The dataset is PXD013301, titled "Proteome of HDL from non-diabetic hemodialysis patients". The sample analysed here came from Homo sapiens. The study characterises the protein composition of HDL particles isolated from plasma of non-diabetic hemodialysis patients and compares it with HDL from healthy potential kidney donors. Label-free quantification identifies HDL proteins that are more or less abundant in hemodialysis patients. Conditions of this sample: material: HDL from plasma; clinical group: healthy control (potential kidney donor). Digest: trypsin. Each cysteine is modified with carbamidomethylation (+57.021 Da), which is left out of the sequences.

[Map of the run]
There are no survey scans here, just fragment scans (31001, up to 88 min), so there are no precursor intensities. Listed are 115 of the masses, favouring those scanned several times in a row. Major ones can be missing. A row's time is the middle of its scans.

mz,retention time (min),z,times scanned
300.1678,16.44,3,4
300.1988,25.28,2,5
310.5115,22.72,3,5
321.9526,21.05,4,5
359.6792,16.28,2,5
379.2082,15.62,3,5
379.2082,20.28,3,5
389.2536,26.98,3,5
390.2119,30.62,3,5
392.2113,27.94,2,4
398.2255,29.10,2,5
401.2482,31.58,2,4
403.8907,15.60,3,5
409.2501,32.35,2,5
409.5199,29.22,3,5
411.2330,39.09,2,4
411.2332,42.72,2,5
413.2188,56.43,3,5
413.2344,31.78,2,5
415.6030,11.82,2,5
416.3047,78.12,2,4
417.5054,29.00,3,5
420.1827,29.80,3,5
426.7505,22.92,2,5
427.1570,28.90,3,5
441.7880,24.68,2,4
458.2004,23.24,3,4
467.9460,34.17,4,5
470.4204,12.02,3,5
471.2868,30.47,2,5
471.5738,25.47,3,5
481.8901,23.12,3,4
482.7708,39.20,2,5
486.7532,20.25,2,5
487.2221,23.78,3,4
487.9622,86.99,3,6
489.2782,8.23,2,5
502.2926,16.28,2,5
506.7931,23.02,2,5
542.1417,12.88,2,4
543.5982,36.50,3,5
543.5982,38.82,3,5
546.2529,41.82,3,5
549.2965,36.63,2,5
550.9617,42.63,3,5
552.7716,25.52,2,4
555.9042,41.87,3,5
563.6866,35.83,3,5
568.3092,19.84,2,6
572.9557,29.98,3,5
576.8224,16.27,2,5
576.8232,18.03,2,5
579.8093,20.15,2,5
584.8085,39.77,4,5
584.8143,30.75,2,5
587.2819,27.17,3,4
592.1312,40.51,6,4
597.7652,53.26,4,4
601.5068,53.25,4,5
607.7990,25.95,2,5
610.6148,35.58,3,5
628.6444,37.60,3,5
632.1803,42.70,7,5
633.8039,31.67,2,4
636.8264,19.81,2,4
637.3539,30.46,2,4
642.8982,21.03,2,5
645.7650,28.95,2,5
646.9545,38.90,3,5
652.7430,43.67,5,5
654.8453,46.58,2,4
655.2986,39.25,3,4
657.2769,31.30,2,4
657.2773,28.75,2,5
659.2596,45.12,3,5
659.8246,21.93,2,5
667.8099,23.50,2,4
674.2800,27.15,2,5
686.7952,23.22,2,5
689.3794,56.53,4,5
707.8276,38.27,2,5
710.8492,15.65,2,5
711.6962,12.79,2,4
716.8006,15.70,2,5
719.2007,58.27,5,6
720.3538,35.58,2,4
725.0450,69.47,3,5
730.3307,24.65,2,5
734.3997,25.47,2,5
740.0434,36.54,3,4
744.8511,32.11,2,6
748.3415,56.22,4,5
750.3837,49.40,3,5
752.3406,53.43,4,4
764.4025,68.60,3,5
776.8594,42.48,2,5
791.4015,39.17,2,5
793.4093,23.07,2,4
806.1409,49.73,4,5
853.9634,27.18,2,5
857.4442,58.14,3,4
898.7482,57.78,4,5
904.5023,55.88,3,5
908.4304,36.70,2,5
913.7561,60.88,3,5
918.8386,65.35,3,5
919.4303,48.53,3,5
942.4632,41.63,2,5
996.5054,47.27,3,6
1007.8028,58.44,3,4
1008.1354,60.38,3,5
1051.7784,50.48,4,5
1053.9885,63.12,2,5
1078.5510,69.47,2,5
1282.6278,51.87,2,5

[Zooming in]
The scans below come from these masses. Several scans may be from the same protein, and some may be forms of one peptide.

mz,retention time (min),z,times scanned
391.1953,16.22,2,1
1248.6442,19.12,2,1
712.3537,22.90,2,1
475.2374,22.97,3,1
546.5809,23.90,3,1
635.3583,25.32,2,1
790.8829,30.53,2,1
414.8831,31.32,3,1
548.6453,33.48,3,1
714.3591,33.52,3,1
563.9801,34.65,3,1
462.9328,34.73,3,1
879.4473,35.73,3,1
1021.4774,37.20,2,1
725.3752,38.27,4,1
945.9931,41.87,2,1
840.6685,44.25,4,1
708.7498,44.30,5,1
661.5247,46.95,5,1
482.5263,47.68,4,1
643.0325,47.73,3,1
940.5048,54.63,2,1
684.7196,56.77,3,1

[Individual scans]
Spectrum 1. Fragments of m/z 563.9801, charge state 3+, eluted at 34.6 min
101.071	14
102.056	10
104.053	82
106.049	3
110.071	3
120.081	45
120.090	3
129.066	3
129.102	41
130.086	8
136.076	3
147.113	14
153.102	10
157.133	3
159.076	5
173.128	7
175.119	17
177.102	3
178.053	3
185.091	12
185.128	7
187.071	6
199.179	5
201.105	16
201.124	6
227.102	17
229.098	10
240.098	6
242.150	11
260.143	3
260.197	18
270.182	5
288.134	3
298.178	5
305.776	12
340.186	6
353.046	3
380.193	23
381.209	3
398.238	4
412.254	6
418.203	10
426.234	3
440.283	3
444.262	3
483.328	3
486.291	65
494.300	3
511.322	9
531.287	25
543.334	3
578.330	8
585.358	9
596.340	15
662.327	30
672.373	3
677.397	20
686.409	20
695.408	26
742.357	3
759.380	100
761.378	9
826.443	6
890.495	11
Sequence: MKALVEQGFTVPEIK
Confidence in the match: 99%
From: Apolipoprotein B-100 (APOB, P04114)
Matched peaks: immonium Q 101.071 | immonium E 102.056 | immonium M 104.053 | immonium F 120.081 | y1-H2O 129.102 | y1-NH3 130.086 | y1 147.113 | b2 260.143 | y2 260.197 | internal TVP 298.178 | internal PEI 340.186 | b4 444.262 | y4 486.291 | b5 543.334 | y5 585.358 | b6 672.373 | y6 686.409 | y8 890.495

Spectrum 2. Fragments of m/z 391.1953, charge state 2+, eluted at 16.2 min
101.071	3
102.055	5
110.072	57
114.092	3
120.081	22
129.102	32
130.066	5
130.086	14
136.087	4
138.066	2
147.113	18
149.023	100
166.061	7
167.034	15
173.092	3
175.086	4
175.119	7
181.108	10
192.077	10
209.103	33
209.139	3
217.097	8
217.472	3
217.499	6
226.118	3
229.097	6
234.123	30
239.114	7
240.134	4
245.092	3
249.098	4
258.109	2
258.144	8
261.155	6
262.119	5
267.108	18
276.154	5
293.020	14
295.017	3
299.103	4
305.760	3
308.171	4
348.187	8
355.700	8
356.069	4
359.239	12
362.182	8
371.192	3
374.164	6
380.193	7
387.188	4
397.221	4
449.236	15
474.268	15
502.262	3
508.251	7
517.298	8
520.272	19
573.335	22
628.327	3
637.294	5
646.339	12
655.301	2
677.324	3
Sequence: NFATSNK
Confidence in the match: 99%
From: Apolipoprotein B-100 (APOB, P04114)
Matched peaks: immonium F 120.081 | y1-H2O 129.102 | y1-NH3 130.086 | y1 147.113 | a2 234.123 | b2-NH3 245.092 | y2 261.155 | b2 262.119 | y3 348.187 | internal ATSN 374.164 | y4 449.236 | y5-H2O 502.262 | y5 520.272
Another precursor seems to contribute: AHVDALR/2 at m/z 391.22, with y1 175.119 | b2 209.103 | b3 308.171 | y3 359.239 | y4 474.268 | y5 573.335

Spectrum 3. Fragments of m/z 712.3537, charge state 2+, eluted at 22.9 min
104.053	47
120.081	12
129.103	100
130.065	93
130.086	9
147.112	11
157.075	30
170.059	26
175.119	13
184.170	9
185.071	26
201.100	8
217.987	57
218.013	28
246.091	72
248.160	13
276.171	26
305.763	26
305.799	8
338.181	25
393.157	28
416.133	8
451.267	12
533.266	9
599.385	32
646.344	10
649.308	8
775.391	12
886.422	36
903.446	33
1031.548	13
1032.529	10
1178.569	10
Sequence: MNFKQELNGNTK
Confidence in the match: 99%
From: Apolipoprotein B-100 (APOB, P04114)
Matched peaks: immonium M 104.053 | immonium F 120.081 | y1-H2O 129.103 | y1-NH3 130.086 | y1 147.112 | b2 246.091 | y2 248.160 | b3 393.157 | y5 533.266 | y6 646.344 | b5 649.308 | y7 775.391 | y8-NH3 886.422 | y8 903.446 | y9 1031.548

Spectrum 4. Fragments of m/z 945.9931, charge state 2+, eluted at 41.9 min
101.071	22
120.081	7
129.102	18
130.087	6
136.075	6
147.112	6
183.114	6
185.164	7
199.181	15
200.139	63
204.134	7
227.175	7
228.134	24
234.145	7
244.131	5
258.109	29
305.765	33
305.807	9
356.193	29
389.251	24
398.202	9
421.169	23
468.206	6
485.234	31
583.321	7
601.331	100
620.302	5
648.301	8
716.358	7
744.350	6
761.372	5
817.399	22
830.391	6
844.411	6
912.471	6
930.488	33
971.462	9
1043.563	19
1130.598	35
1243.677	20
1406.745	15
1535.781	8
Sequence: NIQEYLSILTDPDGKGK
Confidence in the match: 99%
From: Apolipoprotein B-100 (APOB, P04114)
Matched peaks: immonium Q 101.071 | y1-H2O 129.102 | y1-NH3 130.087 | immonium Y 136.075 | y1 147.112 | internal IL-CO 199.181 | a2 200.139 | y2 204.134 | internal IL 227.175 | b2 228.134 | internal QE 258.109 | b3 356.193 | y4 389.251 | internal PDGK 398.202 | internal QEY 421.169 | b4-NH3 468.206 | b4 485.234 | y6-H2O 583.321 | y6 601.331 | a5 620.302 | b5 648.301 | y7 716.358 | b6-NH3 744.350 | b6 761.372 | y8 817.399 | b7-H2O 830.391 | y9-H2O 912.471 | y9 930.488 | y10 1043.563 | y11 1130.598 | y12 1243.677 | y13 1406.745 | y14 1535.781

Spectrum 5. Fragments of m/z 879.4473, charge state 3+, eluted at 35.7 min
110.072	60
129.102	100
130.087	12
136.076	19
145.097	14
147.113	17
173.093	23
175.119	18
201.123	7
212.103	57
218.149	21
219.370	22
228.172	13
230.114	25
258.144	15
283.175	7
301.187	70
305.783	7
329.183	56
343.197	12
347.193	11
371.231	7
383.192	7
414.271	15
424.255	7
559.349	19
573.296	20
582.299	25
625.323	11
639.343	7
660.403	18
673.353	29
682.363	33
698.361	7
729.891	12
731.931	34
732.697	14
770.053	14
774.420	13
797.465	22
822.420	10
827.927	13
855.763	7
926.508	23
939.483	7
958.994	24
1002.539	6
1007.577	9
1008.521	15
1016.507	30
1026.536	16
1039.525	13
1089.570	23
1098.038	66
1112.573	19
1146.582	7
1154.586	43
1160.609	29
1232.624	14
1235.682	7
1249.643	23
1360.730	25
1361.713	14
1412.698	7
Sequence: ATGVLYDYVNKYHWEHTGLTLR
Confidence in the match: 99%
From: Apolipoprotein B-100 (APOB, P04114)
Matched peaks: immonium H 110.072 | immonium Y 136.076 | a2 145.097 | b2 173.093 | y1 175.119 | b3-H2O 212.103 | b3 230.114 | internal TGV 258.144 | a4 301.187 | b4 329.183 | internal TGVL 371.231 | b5-H2O 424.255 | y5 559.349 | y10(2+) 625.323 | y6 660.403 | y7 797.465 | y13(2+) 827.927 | y21(3+) 855.763 | y8 926.508 | y15(2+) 958.994 | y16(2+) 1016.507 | y17(2+) 1098.038 | y9 1112.573 | y18(2+) 1154.586 | y20(2+) 1232.624 | y10 1249.643 | y11 1412.698
Another precursor seems to contribute: YGLHNIQISHLSIASSQVELVEAK/3 at m/z 879.47, with y1 147.113 | y2 218.149 | y3 347.193 | b6 698.361 | b9 1026.536 | y13 1360.730

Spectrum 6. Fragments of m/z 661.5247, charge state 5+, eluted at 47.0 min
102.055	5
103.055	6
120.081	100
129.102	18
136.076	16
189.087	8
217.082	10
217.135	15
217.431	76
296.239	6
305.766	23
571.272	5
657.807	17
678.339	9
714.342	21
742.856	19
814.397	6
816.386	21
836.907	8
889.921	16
Sequence: YDKNQDVHSINLPFFETLQEYFERNR isolated at M+1
Confidence in the match: 90%
From: Apolipoprotein B-100 (APOB, P04114)
Matched peaks: immonium E 102.055 | immonium F 120.081 | immonium Y 136.076 | y8(2+) 571.272 | b11(2+) 657.807 | y10(2+) 678.339 | b12(2+) 714.342 | y11(2+) 742.856 | y12(2+) 816.386 | y13(2+) 889.921

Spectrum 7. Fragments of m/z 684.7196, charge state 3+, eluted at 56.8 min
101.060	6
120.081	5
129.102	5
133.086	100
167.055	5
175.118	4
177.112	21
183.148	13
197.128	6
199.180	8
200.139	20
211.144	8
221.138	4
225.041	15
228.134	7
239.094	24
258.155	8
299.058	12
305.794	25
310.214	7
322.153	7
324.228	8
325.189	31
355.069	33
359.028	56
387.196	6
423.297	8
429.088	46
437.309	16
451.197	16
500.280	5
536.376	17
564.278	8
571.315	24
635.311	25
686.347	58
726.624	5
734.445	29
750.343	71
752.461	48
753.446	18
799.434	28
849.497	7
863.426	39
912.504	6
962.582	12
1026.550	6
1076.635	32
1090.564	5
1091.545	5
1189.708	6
Sequence: VPLLLSEPINIIDALEM(ox)R
Confidence in the match: 99%
From: Apolipoprotein B-100 (APOB, P04114)
Matched peaks: y1 175.118 | b2 197.128 | y2-CH4SO 258.155 | b3 310.214 | y2 322.153 | internal PLL 324.228 | internal PIN 325.189 | y3-CH4SO 387.196 | b4 423.297 | internal PLLL 437.309 | y3 451.197 | y4-CH4SO 500.280 | b5 536.376 | y4 564.278 | y5-CH4SO 571.315 | y5 635.311 | y6-CH4SO 686.347 | b7-H2O 734.445 | y6 750.343 | b7 752.461 | y7-CH4SO 799.434 | b8 849.497 | y7 863.426 | b9 962.582 | y9-CH4SO 1026.550 | b10 1076.635 | y9 1090.564 | b11 1189.708

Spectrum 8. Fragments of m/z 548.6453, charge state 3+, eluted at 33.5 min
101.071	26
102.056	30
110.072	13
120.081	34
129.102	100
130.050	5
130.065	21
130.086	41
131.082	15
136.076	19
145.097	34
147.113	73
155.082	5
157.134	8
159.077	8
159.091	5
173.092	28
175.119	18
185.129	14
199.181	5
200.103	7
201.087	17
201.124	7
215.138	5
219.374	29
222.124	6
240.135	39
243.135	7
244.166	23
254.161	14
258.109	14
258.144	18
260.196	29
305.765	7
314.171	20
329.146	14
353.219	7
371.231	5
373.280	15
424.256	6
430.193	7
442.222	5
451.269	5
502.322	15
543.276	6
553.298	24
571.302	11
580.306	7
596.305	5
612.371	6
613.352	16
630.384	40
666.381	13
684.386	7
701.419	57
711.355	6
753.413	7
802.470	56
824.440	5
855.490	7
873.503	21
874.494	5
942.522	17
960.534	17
Sequence: EKIAELSATAQEIIK
Confidence in the match: 99%
From: Apolipoprotein B-100 (APOB, P04114)
Matched peaks: immonium Q 101.071 | a1 102.056 | y1-H2O 129.102 | y1-NH3 130.086 | internal SA-CO 131.082 | internal AT-CO 145.097 | y1 147.113 | internal AT-H2O 155.082 | internal IA-CO 157.134 | internal SA 159.077 | internal AT 173.092 | internal IA 185.129 | internal AQ 200.103 | internal AE 201.087 | internal LS 201.124 | internal EL-CO 215.138 | b2-H2O 240.135 | internal EL 243.135 | internal QE 258.109 | b2 258.144 | y2 260.196 | internal IAE 314.171 | internal AQE 329.146 | b3-H2O 353.219 | b3 371.231 | y3 373.280 | b4-H2O 424.256 | internal TAQE 430.193 | y4 502.322 | b5-H2O 553.298 | y5-H2O 612.371 | y5-NH3 613.352 | y5 630.384 | b6-H2O 666.381 | b6 684.386 | y6 701.419 | b7-H2O 753.413 | y7 802.470 | y8-H2O 855.490 | y8 873.503 | y9-H2O 942.522 | y9 960.534

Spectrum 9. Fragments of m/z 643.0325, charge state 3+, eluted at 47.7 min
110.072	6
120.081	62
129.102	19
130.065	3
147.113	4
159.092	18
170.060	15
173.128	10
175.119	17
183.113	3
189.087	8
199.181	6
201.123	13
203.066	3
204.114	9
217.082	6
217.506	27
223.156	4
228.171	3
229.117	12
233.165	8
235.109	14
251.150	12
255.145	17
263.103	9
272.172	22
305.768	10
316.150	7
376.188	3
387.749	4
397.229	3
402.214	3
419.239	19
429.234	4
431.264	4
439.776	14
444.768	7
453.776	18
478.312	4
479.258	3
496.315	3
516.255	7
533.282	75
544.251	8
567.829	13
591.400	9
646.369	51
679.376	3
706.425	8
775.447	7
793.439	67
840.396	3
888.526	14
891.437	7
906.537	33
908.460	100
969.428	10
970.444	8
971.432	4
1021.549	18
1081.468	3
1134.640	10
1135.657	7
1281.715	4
Sequence: VKHLIDSLIDFLNFPR
Confidence in the match: 98%
From: Apolipoprotein B-100 (APOB, P04114)
Matched peaks: immonium H 110.072 | immonium F 120.081 | internal SL-CO 173.128 | y1 175.119 | internal SL-H2O 183.113 | internal SL 201.123 | internal DS 203.066 | internal HL-CO 223.156 | b2 228.171 | internal ID 229.117 | internal DF-CO 235.109 | internal HL 251.150 | y2-NH3 255.145 | internal DF 263.103 | y2 272.172 | internal IDS 316.150 | internal IDF 376.188 | b7(2+) 397.229 | y3-NH3 402.214 | y3 419.239 | internal LIDS 429.234 | b8-H2O(2+) 444.768 | b8(2+) 453.776 | b4 478.312 | internal HLID 479.258 | y4-NH3 516.255 | y4 533.282 | b10(2+) 567.829 | b5 591.400 | y5 646.369 | b6 706.425 | b7-H2O 775.447 | y6 793.439 | b8-H2O 888.526 | y7-NH3 891.437 | b8 906.537 | y7 908.460 | y8 1021.549 | b10 1134.640 | b11 1281.715

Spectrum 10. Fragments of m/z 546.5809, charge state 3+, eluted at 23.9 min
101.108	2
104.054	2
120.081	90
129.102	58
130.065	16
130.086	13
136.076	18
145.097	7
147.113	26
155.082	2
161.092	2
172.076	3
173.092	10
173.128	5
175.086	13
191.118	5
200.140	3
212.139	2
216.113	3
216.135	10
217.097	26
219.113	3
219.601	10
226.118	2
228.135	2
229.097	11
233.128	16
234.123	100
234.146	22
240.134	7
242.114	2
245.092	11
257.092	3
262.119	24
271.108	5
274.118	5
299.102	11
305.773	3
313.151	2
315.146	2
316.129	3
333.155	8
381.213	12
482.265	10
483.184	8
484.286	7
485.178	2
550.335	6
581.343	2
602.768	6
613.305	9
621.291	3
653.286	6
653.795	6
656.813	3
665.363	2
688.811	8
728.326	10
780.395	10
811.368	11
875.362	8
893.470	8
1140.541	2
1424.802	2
Sequence: NFATSNKM(ox)DMTFSK
Confidence in the match: 99%
From: Apolipoprotein B-100 (APOB, P04114)
Matched peaks: immonium K 101.108 | immonium M 104.054 | immonium F 120.081 | y1-H2O 129.102 | y1-NH3 130.086 | internal AT-CO 145.097 | y1 147.113 | internal AT-H2O 155.082 | internal AT 173.092 | internal FA-CO 191.118 | y2-H2O 216.135 | internal FA 219.113 | a2 234.123 | y2 234.146 | b2-NH3 245.092 | b2 262.119 | b3-H2O 315.146 | b3-NH3 316.129 | b3 333.155 | y3 381.213 | y4 482.265 | y10(2+) 602.768 | y5 613.305 | y11-CH4SO(2+) 621.291 | y11(2+) 653.286 | y12-CH4SO(2+) 656.813 | y12(2+) 688.811 | y6 728.326 | y7-CH4SO 811.368 | y7 875.362 | y10-CH4SO 1140.541

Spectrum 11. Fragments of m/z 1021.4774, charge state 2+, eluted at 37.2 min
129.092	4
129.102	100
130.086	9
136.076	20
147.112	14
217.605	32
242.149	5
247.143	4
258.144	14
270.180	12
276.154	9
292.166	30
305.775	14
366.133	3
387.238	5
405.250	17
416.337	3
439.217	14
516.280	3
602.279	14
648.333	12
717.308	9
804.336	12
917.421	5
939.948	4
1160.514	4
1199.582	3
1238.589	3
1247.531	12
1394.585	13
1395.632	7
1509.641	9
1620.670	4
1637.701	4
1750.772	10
Sequence: YKLQDFSDQLSDYYEK
Confidence in the match: 99%
From: Apolipoprotein B-100 (APOB, P04114)
Matched peaks: y1-H2O 129.102 | y1-NH3 130.086 | immonium Y 136.076 | y1 147.112 | internal LQ 242.149 | y2-H2O 258.144 | y2 276.154 | b2 292.166 | b3-H2O 387.238 | b3 405.250 | y3 439.217 | b4-NH3 516.280 | y4 602.279 | b5 648.333 | y5 717.308 | y6 804.336 | y7 917.421 | y15(2+) 939.948 | y9 1160.514 | b10 1238.589 | y10 1247.531 | y11 1394.585 | y12 1509.641 | y13-NH3 1620.670 | y13 1637.701 | y14 1750.772

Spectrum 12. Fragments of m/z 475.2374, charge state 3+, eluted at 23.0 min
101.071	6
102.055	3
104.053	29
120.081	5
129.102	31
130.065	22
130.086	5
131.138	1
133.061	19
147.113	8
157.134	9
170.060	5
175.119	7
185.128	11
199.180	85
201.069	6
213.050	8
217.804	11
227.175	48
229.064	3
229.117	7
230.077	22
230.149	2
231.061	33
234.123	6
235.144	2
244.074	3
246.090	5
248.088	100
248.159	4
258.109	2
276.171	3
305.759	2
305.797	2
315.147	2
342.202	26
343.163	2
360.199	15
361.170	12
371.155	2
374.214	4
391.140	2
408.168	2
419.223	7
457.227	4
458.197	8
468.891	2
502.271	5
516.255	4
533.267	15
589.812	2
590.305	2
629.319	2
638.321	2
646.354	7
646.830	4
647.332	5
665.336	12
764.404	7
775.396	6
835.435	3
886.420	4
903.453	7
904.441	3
Same neutral mass as scan 3, at another charge and at about the same time. The peaks in common include that scan's b2, y1, y2, y5, y6, y7 and y8.
Sequence: MNFKQELNGNTK
Confidence in the match: 99%
From: Apolipoprotein B-100 (APOB, P04114)
Matched peaks: immonium Q 101.071 | immonium E 102.055 | immonium M 104.053 | immonium F 120.081 | y1-H2O 129.102 | y1-NH3 130.086 | y1 147.113 | b2-NH3 229.064 | y2-H2O 230.149 | b2 246.090 | y2 248.159 | y4 419.223 | y5 533.267 | y10(2+) 589.812 | y6-NH3 629.319 | y11-NH3(2+) 638.321 | y6 646.354 | y11(2+) 646.830 | y11(2+)+i 647.332 | y7 775.396 | y8-NH3 886.420 | y8 903.453
Another precursor seems to contribute: LAVYQAGAR/2 at m/z 474.77, with y1 175.119 | b2 185.128 | y4 374.214 | y5 502.271 | y6 665.336 | y7 764.404 | y8 835.435

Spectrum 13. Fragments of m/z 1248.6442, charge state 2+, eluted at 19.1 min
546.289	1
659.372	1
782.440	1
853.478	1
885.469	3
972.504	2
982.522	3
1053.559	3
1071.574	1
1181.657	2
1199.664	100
Sequence: no reliable match

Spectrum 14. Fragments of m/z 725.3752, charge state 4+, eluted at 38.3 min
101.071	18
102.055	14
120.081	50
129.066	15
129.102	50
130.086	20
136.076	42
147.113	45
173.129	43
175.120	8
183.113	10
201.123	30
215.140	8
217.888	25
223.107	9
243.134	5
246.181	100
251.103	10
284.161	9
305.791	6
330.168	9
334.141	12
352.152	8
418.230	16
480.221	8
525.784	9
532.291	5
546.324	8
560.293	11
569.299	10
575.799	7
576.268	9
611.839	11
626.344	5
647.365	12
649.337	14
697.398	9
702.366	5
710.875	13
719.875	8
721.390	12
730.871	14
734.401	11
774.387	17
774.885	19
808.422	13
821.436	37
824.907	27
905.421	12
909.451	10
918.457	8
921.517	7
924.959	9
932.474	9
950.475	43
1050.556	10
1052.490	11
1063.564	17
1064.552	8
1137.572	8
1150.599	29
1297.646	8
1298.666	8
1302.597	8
Sequence: GAVDHKLSLESLTSYFSIESSTKGDVK
Confidence in the match: 99%
From: Apolipoprotein B-100 (APOB, P04114)
Matched peaks: a2 101.071 | immonium E 102.055 | immonium F 120.081 | b2 129.066 | y1-H2O 129.102 | y1-NH3 130.086 | immonium Y 136.076 | y1 147.113 | internal LS-CO 173.129 | internal LS-H2O 183.113 | internal LS 201.123 | internal LT 215.140 | internal SY-CO 223.107 | internal LE 243.134 | y2 246.181 | internal SY 251.103 | internal SLE 330.168 | internal TSY-H2O 334.141 | internal TSY 352.152 | y4 418.230 | b5 480.221 | b10(2+) 525.784 | y10(2+) 532.291 | y5 546.324 | b11-H2O(2+) 560.293 | b11(2+) 569.299 | y11(2+) 575.799 | y6 647.365 | y12(2+) 649.337 | b14-H2O(2+) 710.875 | b14(2+) 719.875 | b7 721.390 | y13(2+) 730.871 | y7 734.401 | y14(2+) 774.387 | y14(2+)+i 774.885 | b8 808.422 | y8 821.436 | y15(2+) 824.907 | b17-H2O(2+) 909.451 | b17(2+) 918.457 | b9 921.517 | y17(2+) 924.959 | y9-H2O 932.474 | y9 950.475 | b10 1050.556 | y10 1063.564 | b11 1137.572 | y11 1150.599 | y12 1297.646

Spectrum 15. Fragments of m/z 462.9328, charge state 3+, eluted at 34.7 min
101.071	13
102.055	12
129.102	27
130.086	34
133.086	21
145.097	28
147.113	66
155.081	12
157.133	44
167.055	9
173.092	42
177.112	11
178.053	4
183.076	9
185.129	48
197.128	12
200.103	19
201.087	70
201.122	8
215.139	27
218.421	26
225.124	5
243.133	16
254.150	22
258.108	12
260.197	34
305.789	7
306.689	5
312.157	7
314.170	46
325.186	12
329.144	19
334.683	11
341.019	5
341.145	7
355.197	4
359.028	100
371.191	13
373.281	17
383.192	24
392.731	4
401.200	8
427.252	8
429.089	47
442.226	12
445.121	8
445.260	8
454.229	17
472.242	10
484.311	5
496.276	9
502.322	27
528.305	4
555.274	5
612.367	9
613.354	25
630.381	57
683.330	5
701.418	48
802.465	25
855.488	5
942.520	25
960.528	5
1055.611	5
Compared with scan 8, the neutral mass is about 257.14 Da lighter. Recurring here: scan 8's y1, y2, y3, y4, y5, y6, y7 and y9. Shifted by that mass: that scan's b6 to 427.252 (b4 here).
Sequence: IAELSATAQEIIK
Confidence in the match: 99%
From: Apolipoprotein B-100 (APOB, P04114)
Matched peaks: immonium Q 101.071 | immonium E 102.055 | y1-H2O 129.102 | y1-NH3 130.086 | internal AT-CO 145.097 | y1 147.113 | internal AT-H2O 155.081 | a2 157.133 | internal AT 173.092 | internal AE-H2O 183.076 | b2 185.129 | internal AQ 200.103 | internal AE 201.087 | internal LS 201.122 | internal EL-CO 215.139 | internal EL-H2O 225.124 | internal EL 243.133 | internal QE 258.108 | y2 260.197 | y5-H2O(2+) 306.689 | b3 314.170 | internal AQE 329.144 | internal QEI 371.191 | y3 373.281 | y7-H2O(2+) 392.731 | internal AELS 401.200 | b4 427.252 | internal AQEI 442.226 | y4-H2O 484.311 | b5-H2O 496.276 | y4 502.322 | y10-H2O(2+) 528.305 | y5-H2O 612.367 | y5-NH3 613.354 | y5 630.381 | y6 701.418 | y7 802.465 | y8-H2O 855.488 | y9-H2O 942.520 | y9 960.528 | y10-H2O 1055.611

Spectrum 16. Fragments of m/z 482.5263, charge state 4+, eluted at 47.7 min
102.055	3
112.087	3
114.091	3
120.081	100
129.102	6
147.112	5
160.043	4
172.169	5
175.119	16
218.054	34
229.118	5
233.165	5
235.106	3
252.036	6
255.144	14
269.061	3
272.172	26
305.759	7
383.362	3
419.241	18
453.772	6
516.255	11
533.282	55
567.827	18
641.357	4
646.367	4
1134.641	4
Same neutral mass as scan 9, in a different charge state and at about the same time. Recurring here: that scan's b8(2+), b10, b10(2+), y1, y2, y3, y4 and y5.
Sequence: VKHLIDSLIDFLNFPR
Confidence in the match: 90%
From: Apolipoprotein B-100 (APOB, P04114)
Matched peaks: immonium R-NH3 112.087 | immonium F 120.081 | y1 175.119 | internal ID 229.118 | y2-NH3 255.144 | y2 272.172 | y3 419.241 | b8(2+) 453.772 | y4-NH3 516.255 | y4 533.282 | b10(2+) 567.827 | b11(2+) 641.357 | y5 646.367 | b10 1134.641

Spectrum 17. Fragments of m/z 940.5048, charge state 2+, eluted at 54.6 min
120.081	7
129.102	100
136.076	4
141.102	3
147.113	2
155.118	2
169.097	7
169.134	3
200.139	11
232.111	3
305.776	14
Sequence: no reliable match

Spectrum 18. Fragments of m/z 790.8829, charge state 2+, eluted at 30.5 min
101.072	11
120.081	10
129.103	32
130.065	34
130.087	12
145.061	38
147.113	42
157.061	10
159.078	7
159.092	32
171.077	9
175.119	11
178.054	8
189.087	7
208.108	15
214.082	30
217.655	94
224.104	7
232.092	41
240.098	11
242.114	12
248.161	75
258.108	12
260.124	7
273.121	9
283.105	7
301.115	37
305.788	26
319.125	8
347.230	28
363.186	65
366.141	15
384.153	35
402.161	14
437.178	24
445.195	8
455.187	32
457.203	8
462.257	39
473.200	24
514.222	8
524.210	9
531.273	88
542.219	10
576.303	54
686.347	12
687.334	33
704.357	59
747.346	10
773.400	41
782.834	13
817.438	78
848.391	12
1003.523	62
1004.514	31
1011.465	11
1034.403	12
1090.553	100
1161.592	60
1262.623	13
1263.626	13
Sequence: SGSSTASWIQNVDTK
Confidence in the match: 99%
From: Apolipoprotein B-100 (APOB, P04114)
Matched peaks: immonium Q 101.072 | y1-H2O 129.103 | y1-NH3 130.087 | b2 145.061 | y1 147.113 | internal AS 159.078 | immonium W 159.092 | internal ST-H2O 171.077 | internal ST 189.087 | b3-H2O 214.082 | b3 232.092 | internal STA-H2O 242.114 | y2 248.161 | internal STA 260.124 | b4-H2O 301.115 | b4 319.125 | y3 363.186 | b5-H2O 402.161 | internal QNVD 457.203 | y4 462.257 | b6-H2O 473.200 | y5 576.303 | y6-H2O 686.347 | y6-NH3 687.334 | y6 704.357 | y7 817.438 | y8 1003.523 | y9 1090.553 | y10 1161.592

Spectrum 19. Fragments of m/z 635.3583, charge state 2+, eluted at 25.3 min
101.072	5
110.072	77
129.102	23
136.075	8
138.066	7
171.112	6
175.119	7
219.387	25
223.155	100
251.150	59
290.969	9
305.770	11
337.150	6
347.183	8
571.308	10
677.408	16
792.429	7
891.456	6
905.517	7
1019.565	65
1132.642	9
Sequence: HINIDQFVRK
Confidence in the match: 99%
From: Apolipoprotein B-100 (APOB, P04114)
Matched peaks: immonium Q 101.072 | immonium H 110.072 | y1-H2O 129.102 | a2 223.155 | b2 251.150 | b3-H2O 347.183 | y5 677.408 | y6 792.429 | y7 905.517 | y8 1019.565 | y9 1132.642

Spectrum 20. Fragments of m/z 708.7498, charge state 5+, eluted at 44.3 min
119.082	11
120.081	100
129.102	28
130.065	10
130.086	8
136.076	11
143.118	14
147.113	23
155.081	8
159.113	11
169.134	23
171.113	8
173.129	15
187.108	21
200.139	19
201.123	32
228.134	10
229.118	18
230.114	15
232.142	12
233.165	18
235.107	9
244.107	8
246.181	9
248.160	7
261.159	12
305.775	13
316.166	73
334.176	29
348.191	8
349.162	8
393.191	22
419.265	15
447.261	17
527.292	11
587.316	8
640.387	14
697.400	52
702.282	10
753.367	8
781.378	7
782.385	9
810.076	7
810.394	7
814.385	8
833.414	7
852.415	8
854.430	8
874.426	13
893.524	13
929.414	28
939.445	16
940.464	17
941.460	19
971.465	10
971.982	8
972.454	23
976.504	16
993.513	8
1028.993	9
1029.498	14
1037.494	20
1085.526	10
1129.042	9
Sequence: FDHTNSLNIAGLSLDFSSKLDNIYSSDKFYK
Confidence in the match: 90%
From: Apolipoprotein B-100 (APOB, P04114)
Matched peaks: immonium F 120.081 | y1-H2O 129.102 | y1-NH3 130.086 | immonium Y 136.076 | y1 147.113 | a2 235.107 | b6 702.282 | y22(3+) 833.414 | y14(2+) 854.430 | y7 874.426 | b8 929.414 | y16(2+) 971.465 | y17(2+) 1028.993 | y17(2+)+i 1029.498 | y8 1037.494 | y18(2+) 1085.526 | y19(2+) 1129.042

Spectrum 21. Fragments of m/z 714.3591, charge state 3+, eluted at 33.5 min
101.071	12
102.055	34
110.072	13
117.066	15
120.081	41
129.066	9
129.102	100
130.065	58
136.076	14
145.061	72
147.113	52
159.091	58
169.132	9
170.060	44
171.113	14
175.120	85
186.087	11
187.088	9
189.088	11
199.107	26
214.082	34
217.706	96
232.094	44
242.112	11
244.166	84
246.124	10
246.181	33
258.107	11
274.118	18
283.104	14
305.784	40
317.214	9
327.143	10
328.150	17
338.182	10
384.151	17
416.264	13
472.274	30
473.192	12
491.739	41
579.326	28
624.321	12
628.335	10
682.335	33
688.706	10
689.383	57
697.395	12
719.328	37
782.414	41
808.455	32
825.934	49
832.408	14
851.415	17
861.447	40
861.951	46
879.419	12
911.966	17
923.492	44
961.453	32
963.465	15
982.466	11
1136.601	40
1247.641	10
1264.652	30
Against scan 18, the neutral mass is about 560.30 Da heavier. Recurring here: scan 18's b2 and b3. Shifted by that mass: that scan's y2 to 808.455 (y6 here), y3 to 923.492 (y7 here), y5 to 1136.601 (y9 here), y6 to 1264.652 (y10 here).
Sequence: SGSSTASWIQNVDTKYQIR
Confidence in the match: 99%
From: Apolipoprotein B-100 (APOB, P04114)
Matched peaks: immonium Q 101.071 | a2 117.066 | immonium Y 136.076 | b2 145.061 | immonium W 159.091 | y1 175.120 | b3-H2O 214.082 | b3 232.094 | y3 416.264 | b6-H2O 473.192 | y4 579.326 | y10-NH3(2+) 624.321 | y11(2+) 689.383 | y12(2+) 782.414 | y6 808.455 | y13(2+) 825.934 | y14(2+) 861.447 | y14(2+)+i 861.951 | y15(2+) 911.966 | y7 923.492 | y9 1136.601 | y10-NH3 1247.641 | y10 1264.652

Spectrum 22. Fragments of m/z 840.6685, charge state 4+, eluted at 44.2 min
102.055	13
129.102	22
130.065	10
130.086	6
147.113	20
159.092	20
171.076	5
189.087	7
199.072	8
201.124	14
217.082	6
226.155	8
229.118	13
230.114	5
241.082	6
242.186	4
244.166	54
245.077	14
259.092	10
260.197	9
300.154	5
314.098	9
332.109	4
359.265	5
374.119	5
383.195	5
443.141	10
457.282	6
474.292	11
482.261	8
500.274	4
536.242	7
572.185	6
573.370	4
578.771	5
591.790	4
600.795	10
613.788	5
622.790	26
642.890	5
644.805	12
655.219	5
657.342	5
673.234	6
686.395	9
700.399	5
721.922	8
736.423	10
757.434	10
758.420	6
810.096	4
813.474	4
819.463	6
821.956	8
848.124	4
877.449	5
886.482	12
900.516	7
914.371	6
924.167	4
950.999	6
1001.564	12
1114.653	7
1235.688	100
Sequence: ESDEETQIKVNWEEEAASGLLTSLKDNVPK
Confidence in the match: 99%
From: Apolipoprotein B-100 (APOB, P04114)
Matched peaks: a1 102.055 | y1-H2O 129.102 | y1-NH3 130.086 | y1 147.113 | immonium W 159.092 | a2 189.087 | b2-H2O 199.072 | internal SL 201.124 | b2 217.082 | y2-H2O 226.155 | internal TQ 230.114 | internal EE-H2O 241.082 | internal IK 242.186 | y2 244.166 | internal DE 245.077 | internal EE 259.092 | b3-H2O 314.098 | b3 332.109 | internal DEE 374.119 | b4-H2O 443.141 | y4 457.282 | b5-H2O 572.185 | b6-H2O 673.234 | y13(2+) 686.395 | y6 700.399 | y14(2+) 721.922 | y15(2+) 757.434 | y22(3+) 810.096 | y16(2+) 821.956 | y17(2+) 886.482 | y8 900.516 | b8-H2O 914.371 | y25(3+) 924.167 | y18(2+) 950.999 | y9 1001.564 | y10 1114.653

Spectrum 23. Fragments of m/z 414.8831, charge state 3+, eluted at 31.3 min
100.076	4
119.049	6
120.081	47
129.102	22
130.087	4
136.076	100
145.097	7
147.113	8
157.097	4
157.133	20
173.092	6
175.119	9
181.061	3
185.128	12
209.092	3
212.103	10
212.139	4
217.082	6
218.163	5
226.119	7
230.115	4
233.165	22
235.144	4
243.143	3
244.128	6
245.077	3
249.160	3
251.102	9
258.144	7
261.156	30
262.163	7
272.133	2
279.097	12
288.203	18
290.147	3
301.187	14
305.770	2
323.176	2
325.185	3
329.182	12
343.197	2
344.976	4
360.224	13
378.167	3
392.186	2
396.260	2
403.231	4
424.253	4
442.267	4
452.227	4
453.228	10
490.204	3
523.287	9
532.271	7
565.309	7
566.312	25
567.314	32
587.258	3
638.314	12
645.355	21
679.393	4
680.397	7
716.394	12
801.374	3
Compared with scan 5, this peptide measures about 1393.69 Da lighter. Recurring here: scan 5's b2, b3 and b4.
Sequence: ATGVLYDYVNK
Confidence in the match: 99%
From: Apolipoprotein B-100 (APOB, P04114)
Matched peaks: y1-H2O 129.102 | y1-NH3 130.087 | immonium Y 136.076 | a2 145.097 | y1 147.113 | b2 173.092 | b3-H2O 212.103 | b3 230.115 | y2-H2O 243.143 | y2-NH3 244.128 | internal TGV 258.144 | y2 261.156 | a4 301.187 | b4 329.182 | y3-NH3 343.197 | y3 360.224 | internal DYV 378.167 | y6-H2O(2+) 392.186 | b5-H2O 424.253 | b5 442.267 | y4 523.287 | y5 638.314 | y6 801.374

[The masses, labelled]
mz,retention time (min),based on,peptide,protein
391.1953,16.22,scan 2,NFATSNK,APOB
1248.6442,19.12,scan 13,unassigned,-
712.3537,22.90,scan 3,MNFKQELNGNTK,APOB
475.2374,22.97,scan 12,MNFKQELNGNTK,APOB
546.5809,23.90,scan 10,NFATSNKM(ox)DMTFSK,APOB
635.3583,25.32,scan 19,HINIDQFVRK,APOB
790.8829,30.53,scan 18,SGSSTASWIQNVDTK,APOB
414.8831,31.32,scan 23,ATGVLYDYVNK,APOB
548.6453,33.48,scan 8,EKIAELSATAQEIIK,APOB
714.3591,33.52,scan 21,SGSSTASWIQNVDTKYQIR,APOB
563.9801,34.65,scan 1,MKALVEQGFTVPEIK,APOB
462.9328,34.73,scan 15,IAELSATAQEIIK,APOB
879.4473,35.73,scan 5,ATGVLYDYVNKYHWEHTGLTLR,APOB
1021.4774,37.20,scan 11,YKLQDFSDQLSDYYEK,APOB
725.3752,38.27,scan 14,GAVDHKLSLESLTSYFSIESSTKGDVK,APOB
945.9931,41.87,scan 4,NIQEYLSILTDPDGKGK,APOB
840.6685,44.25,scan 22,ESDEETQIKVNWEEEAASGLLTSLKDNVPK,APOB
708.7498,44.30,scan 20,FDHTNSLNIAGLSLDFSSKLDNIYSSDKFYK,APOB
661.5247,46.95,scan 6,YDKNQDVHSINLPFFETLQEYFERNR isolated at M+1,APOB
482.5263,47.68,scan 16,VKHLIDSLIDFLNFPR,APOB
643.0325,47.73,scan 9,VKHLIDSLIDFLNFPR,APOB
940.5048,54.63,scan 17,unassigned,-
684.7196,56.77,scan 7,VPLLLSEPINIIDALEM(ox)R,APOB

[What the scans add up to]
- Scans 1, 2, 3, 4, 5, 6, 7, 8, 9, 10, 11, 12, 14, 15, 16, 18, 19, 20, 21, 22 and 23: 19 peptides of Apolipoprotein B-100 (APOB, P04114). These scans cover residues 1580-1593, 1751-1781, 2026-2043, 2060-2085, 2101-2110, 2241-2259, 2577-2591, 3438-3449, 3475-3501, 4047-4098, 4186-4201, 4447-4478 and 4497-4512 of its 4563 residues.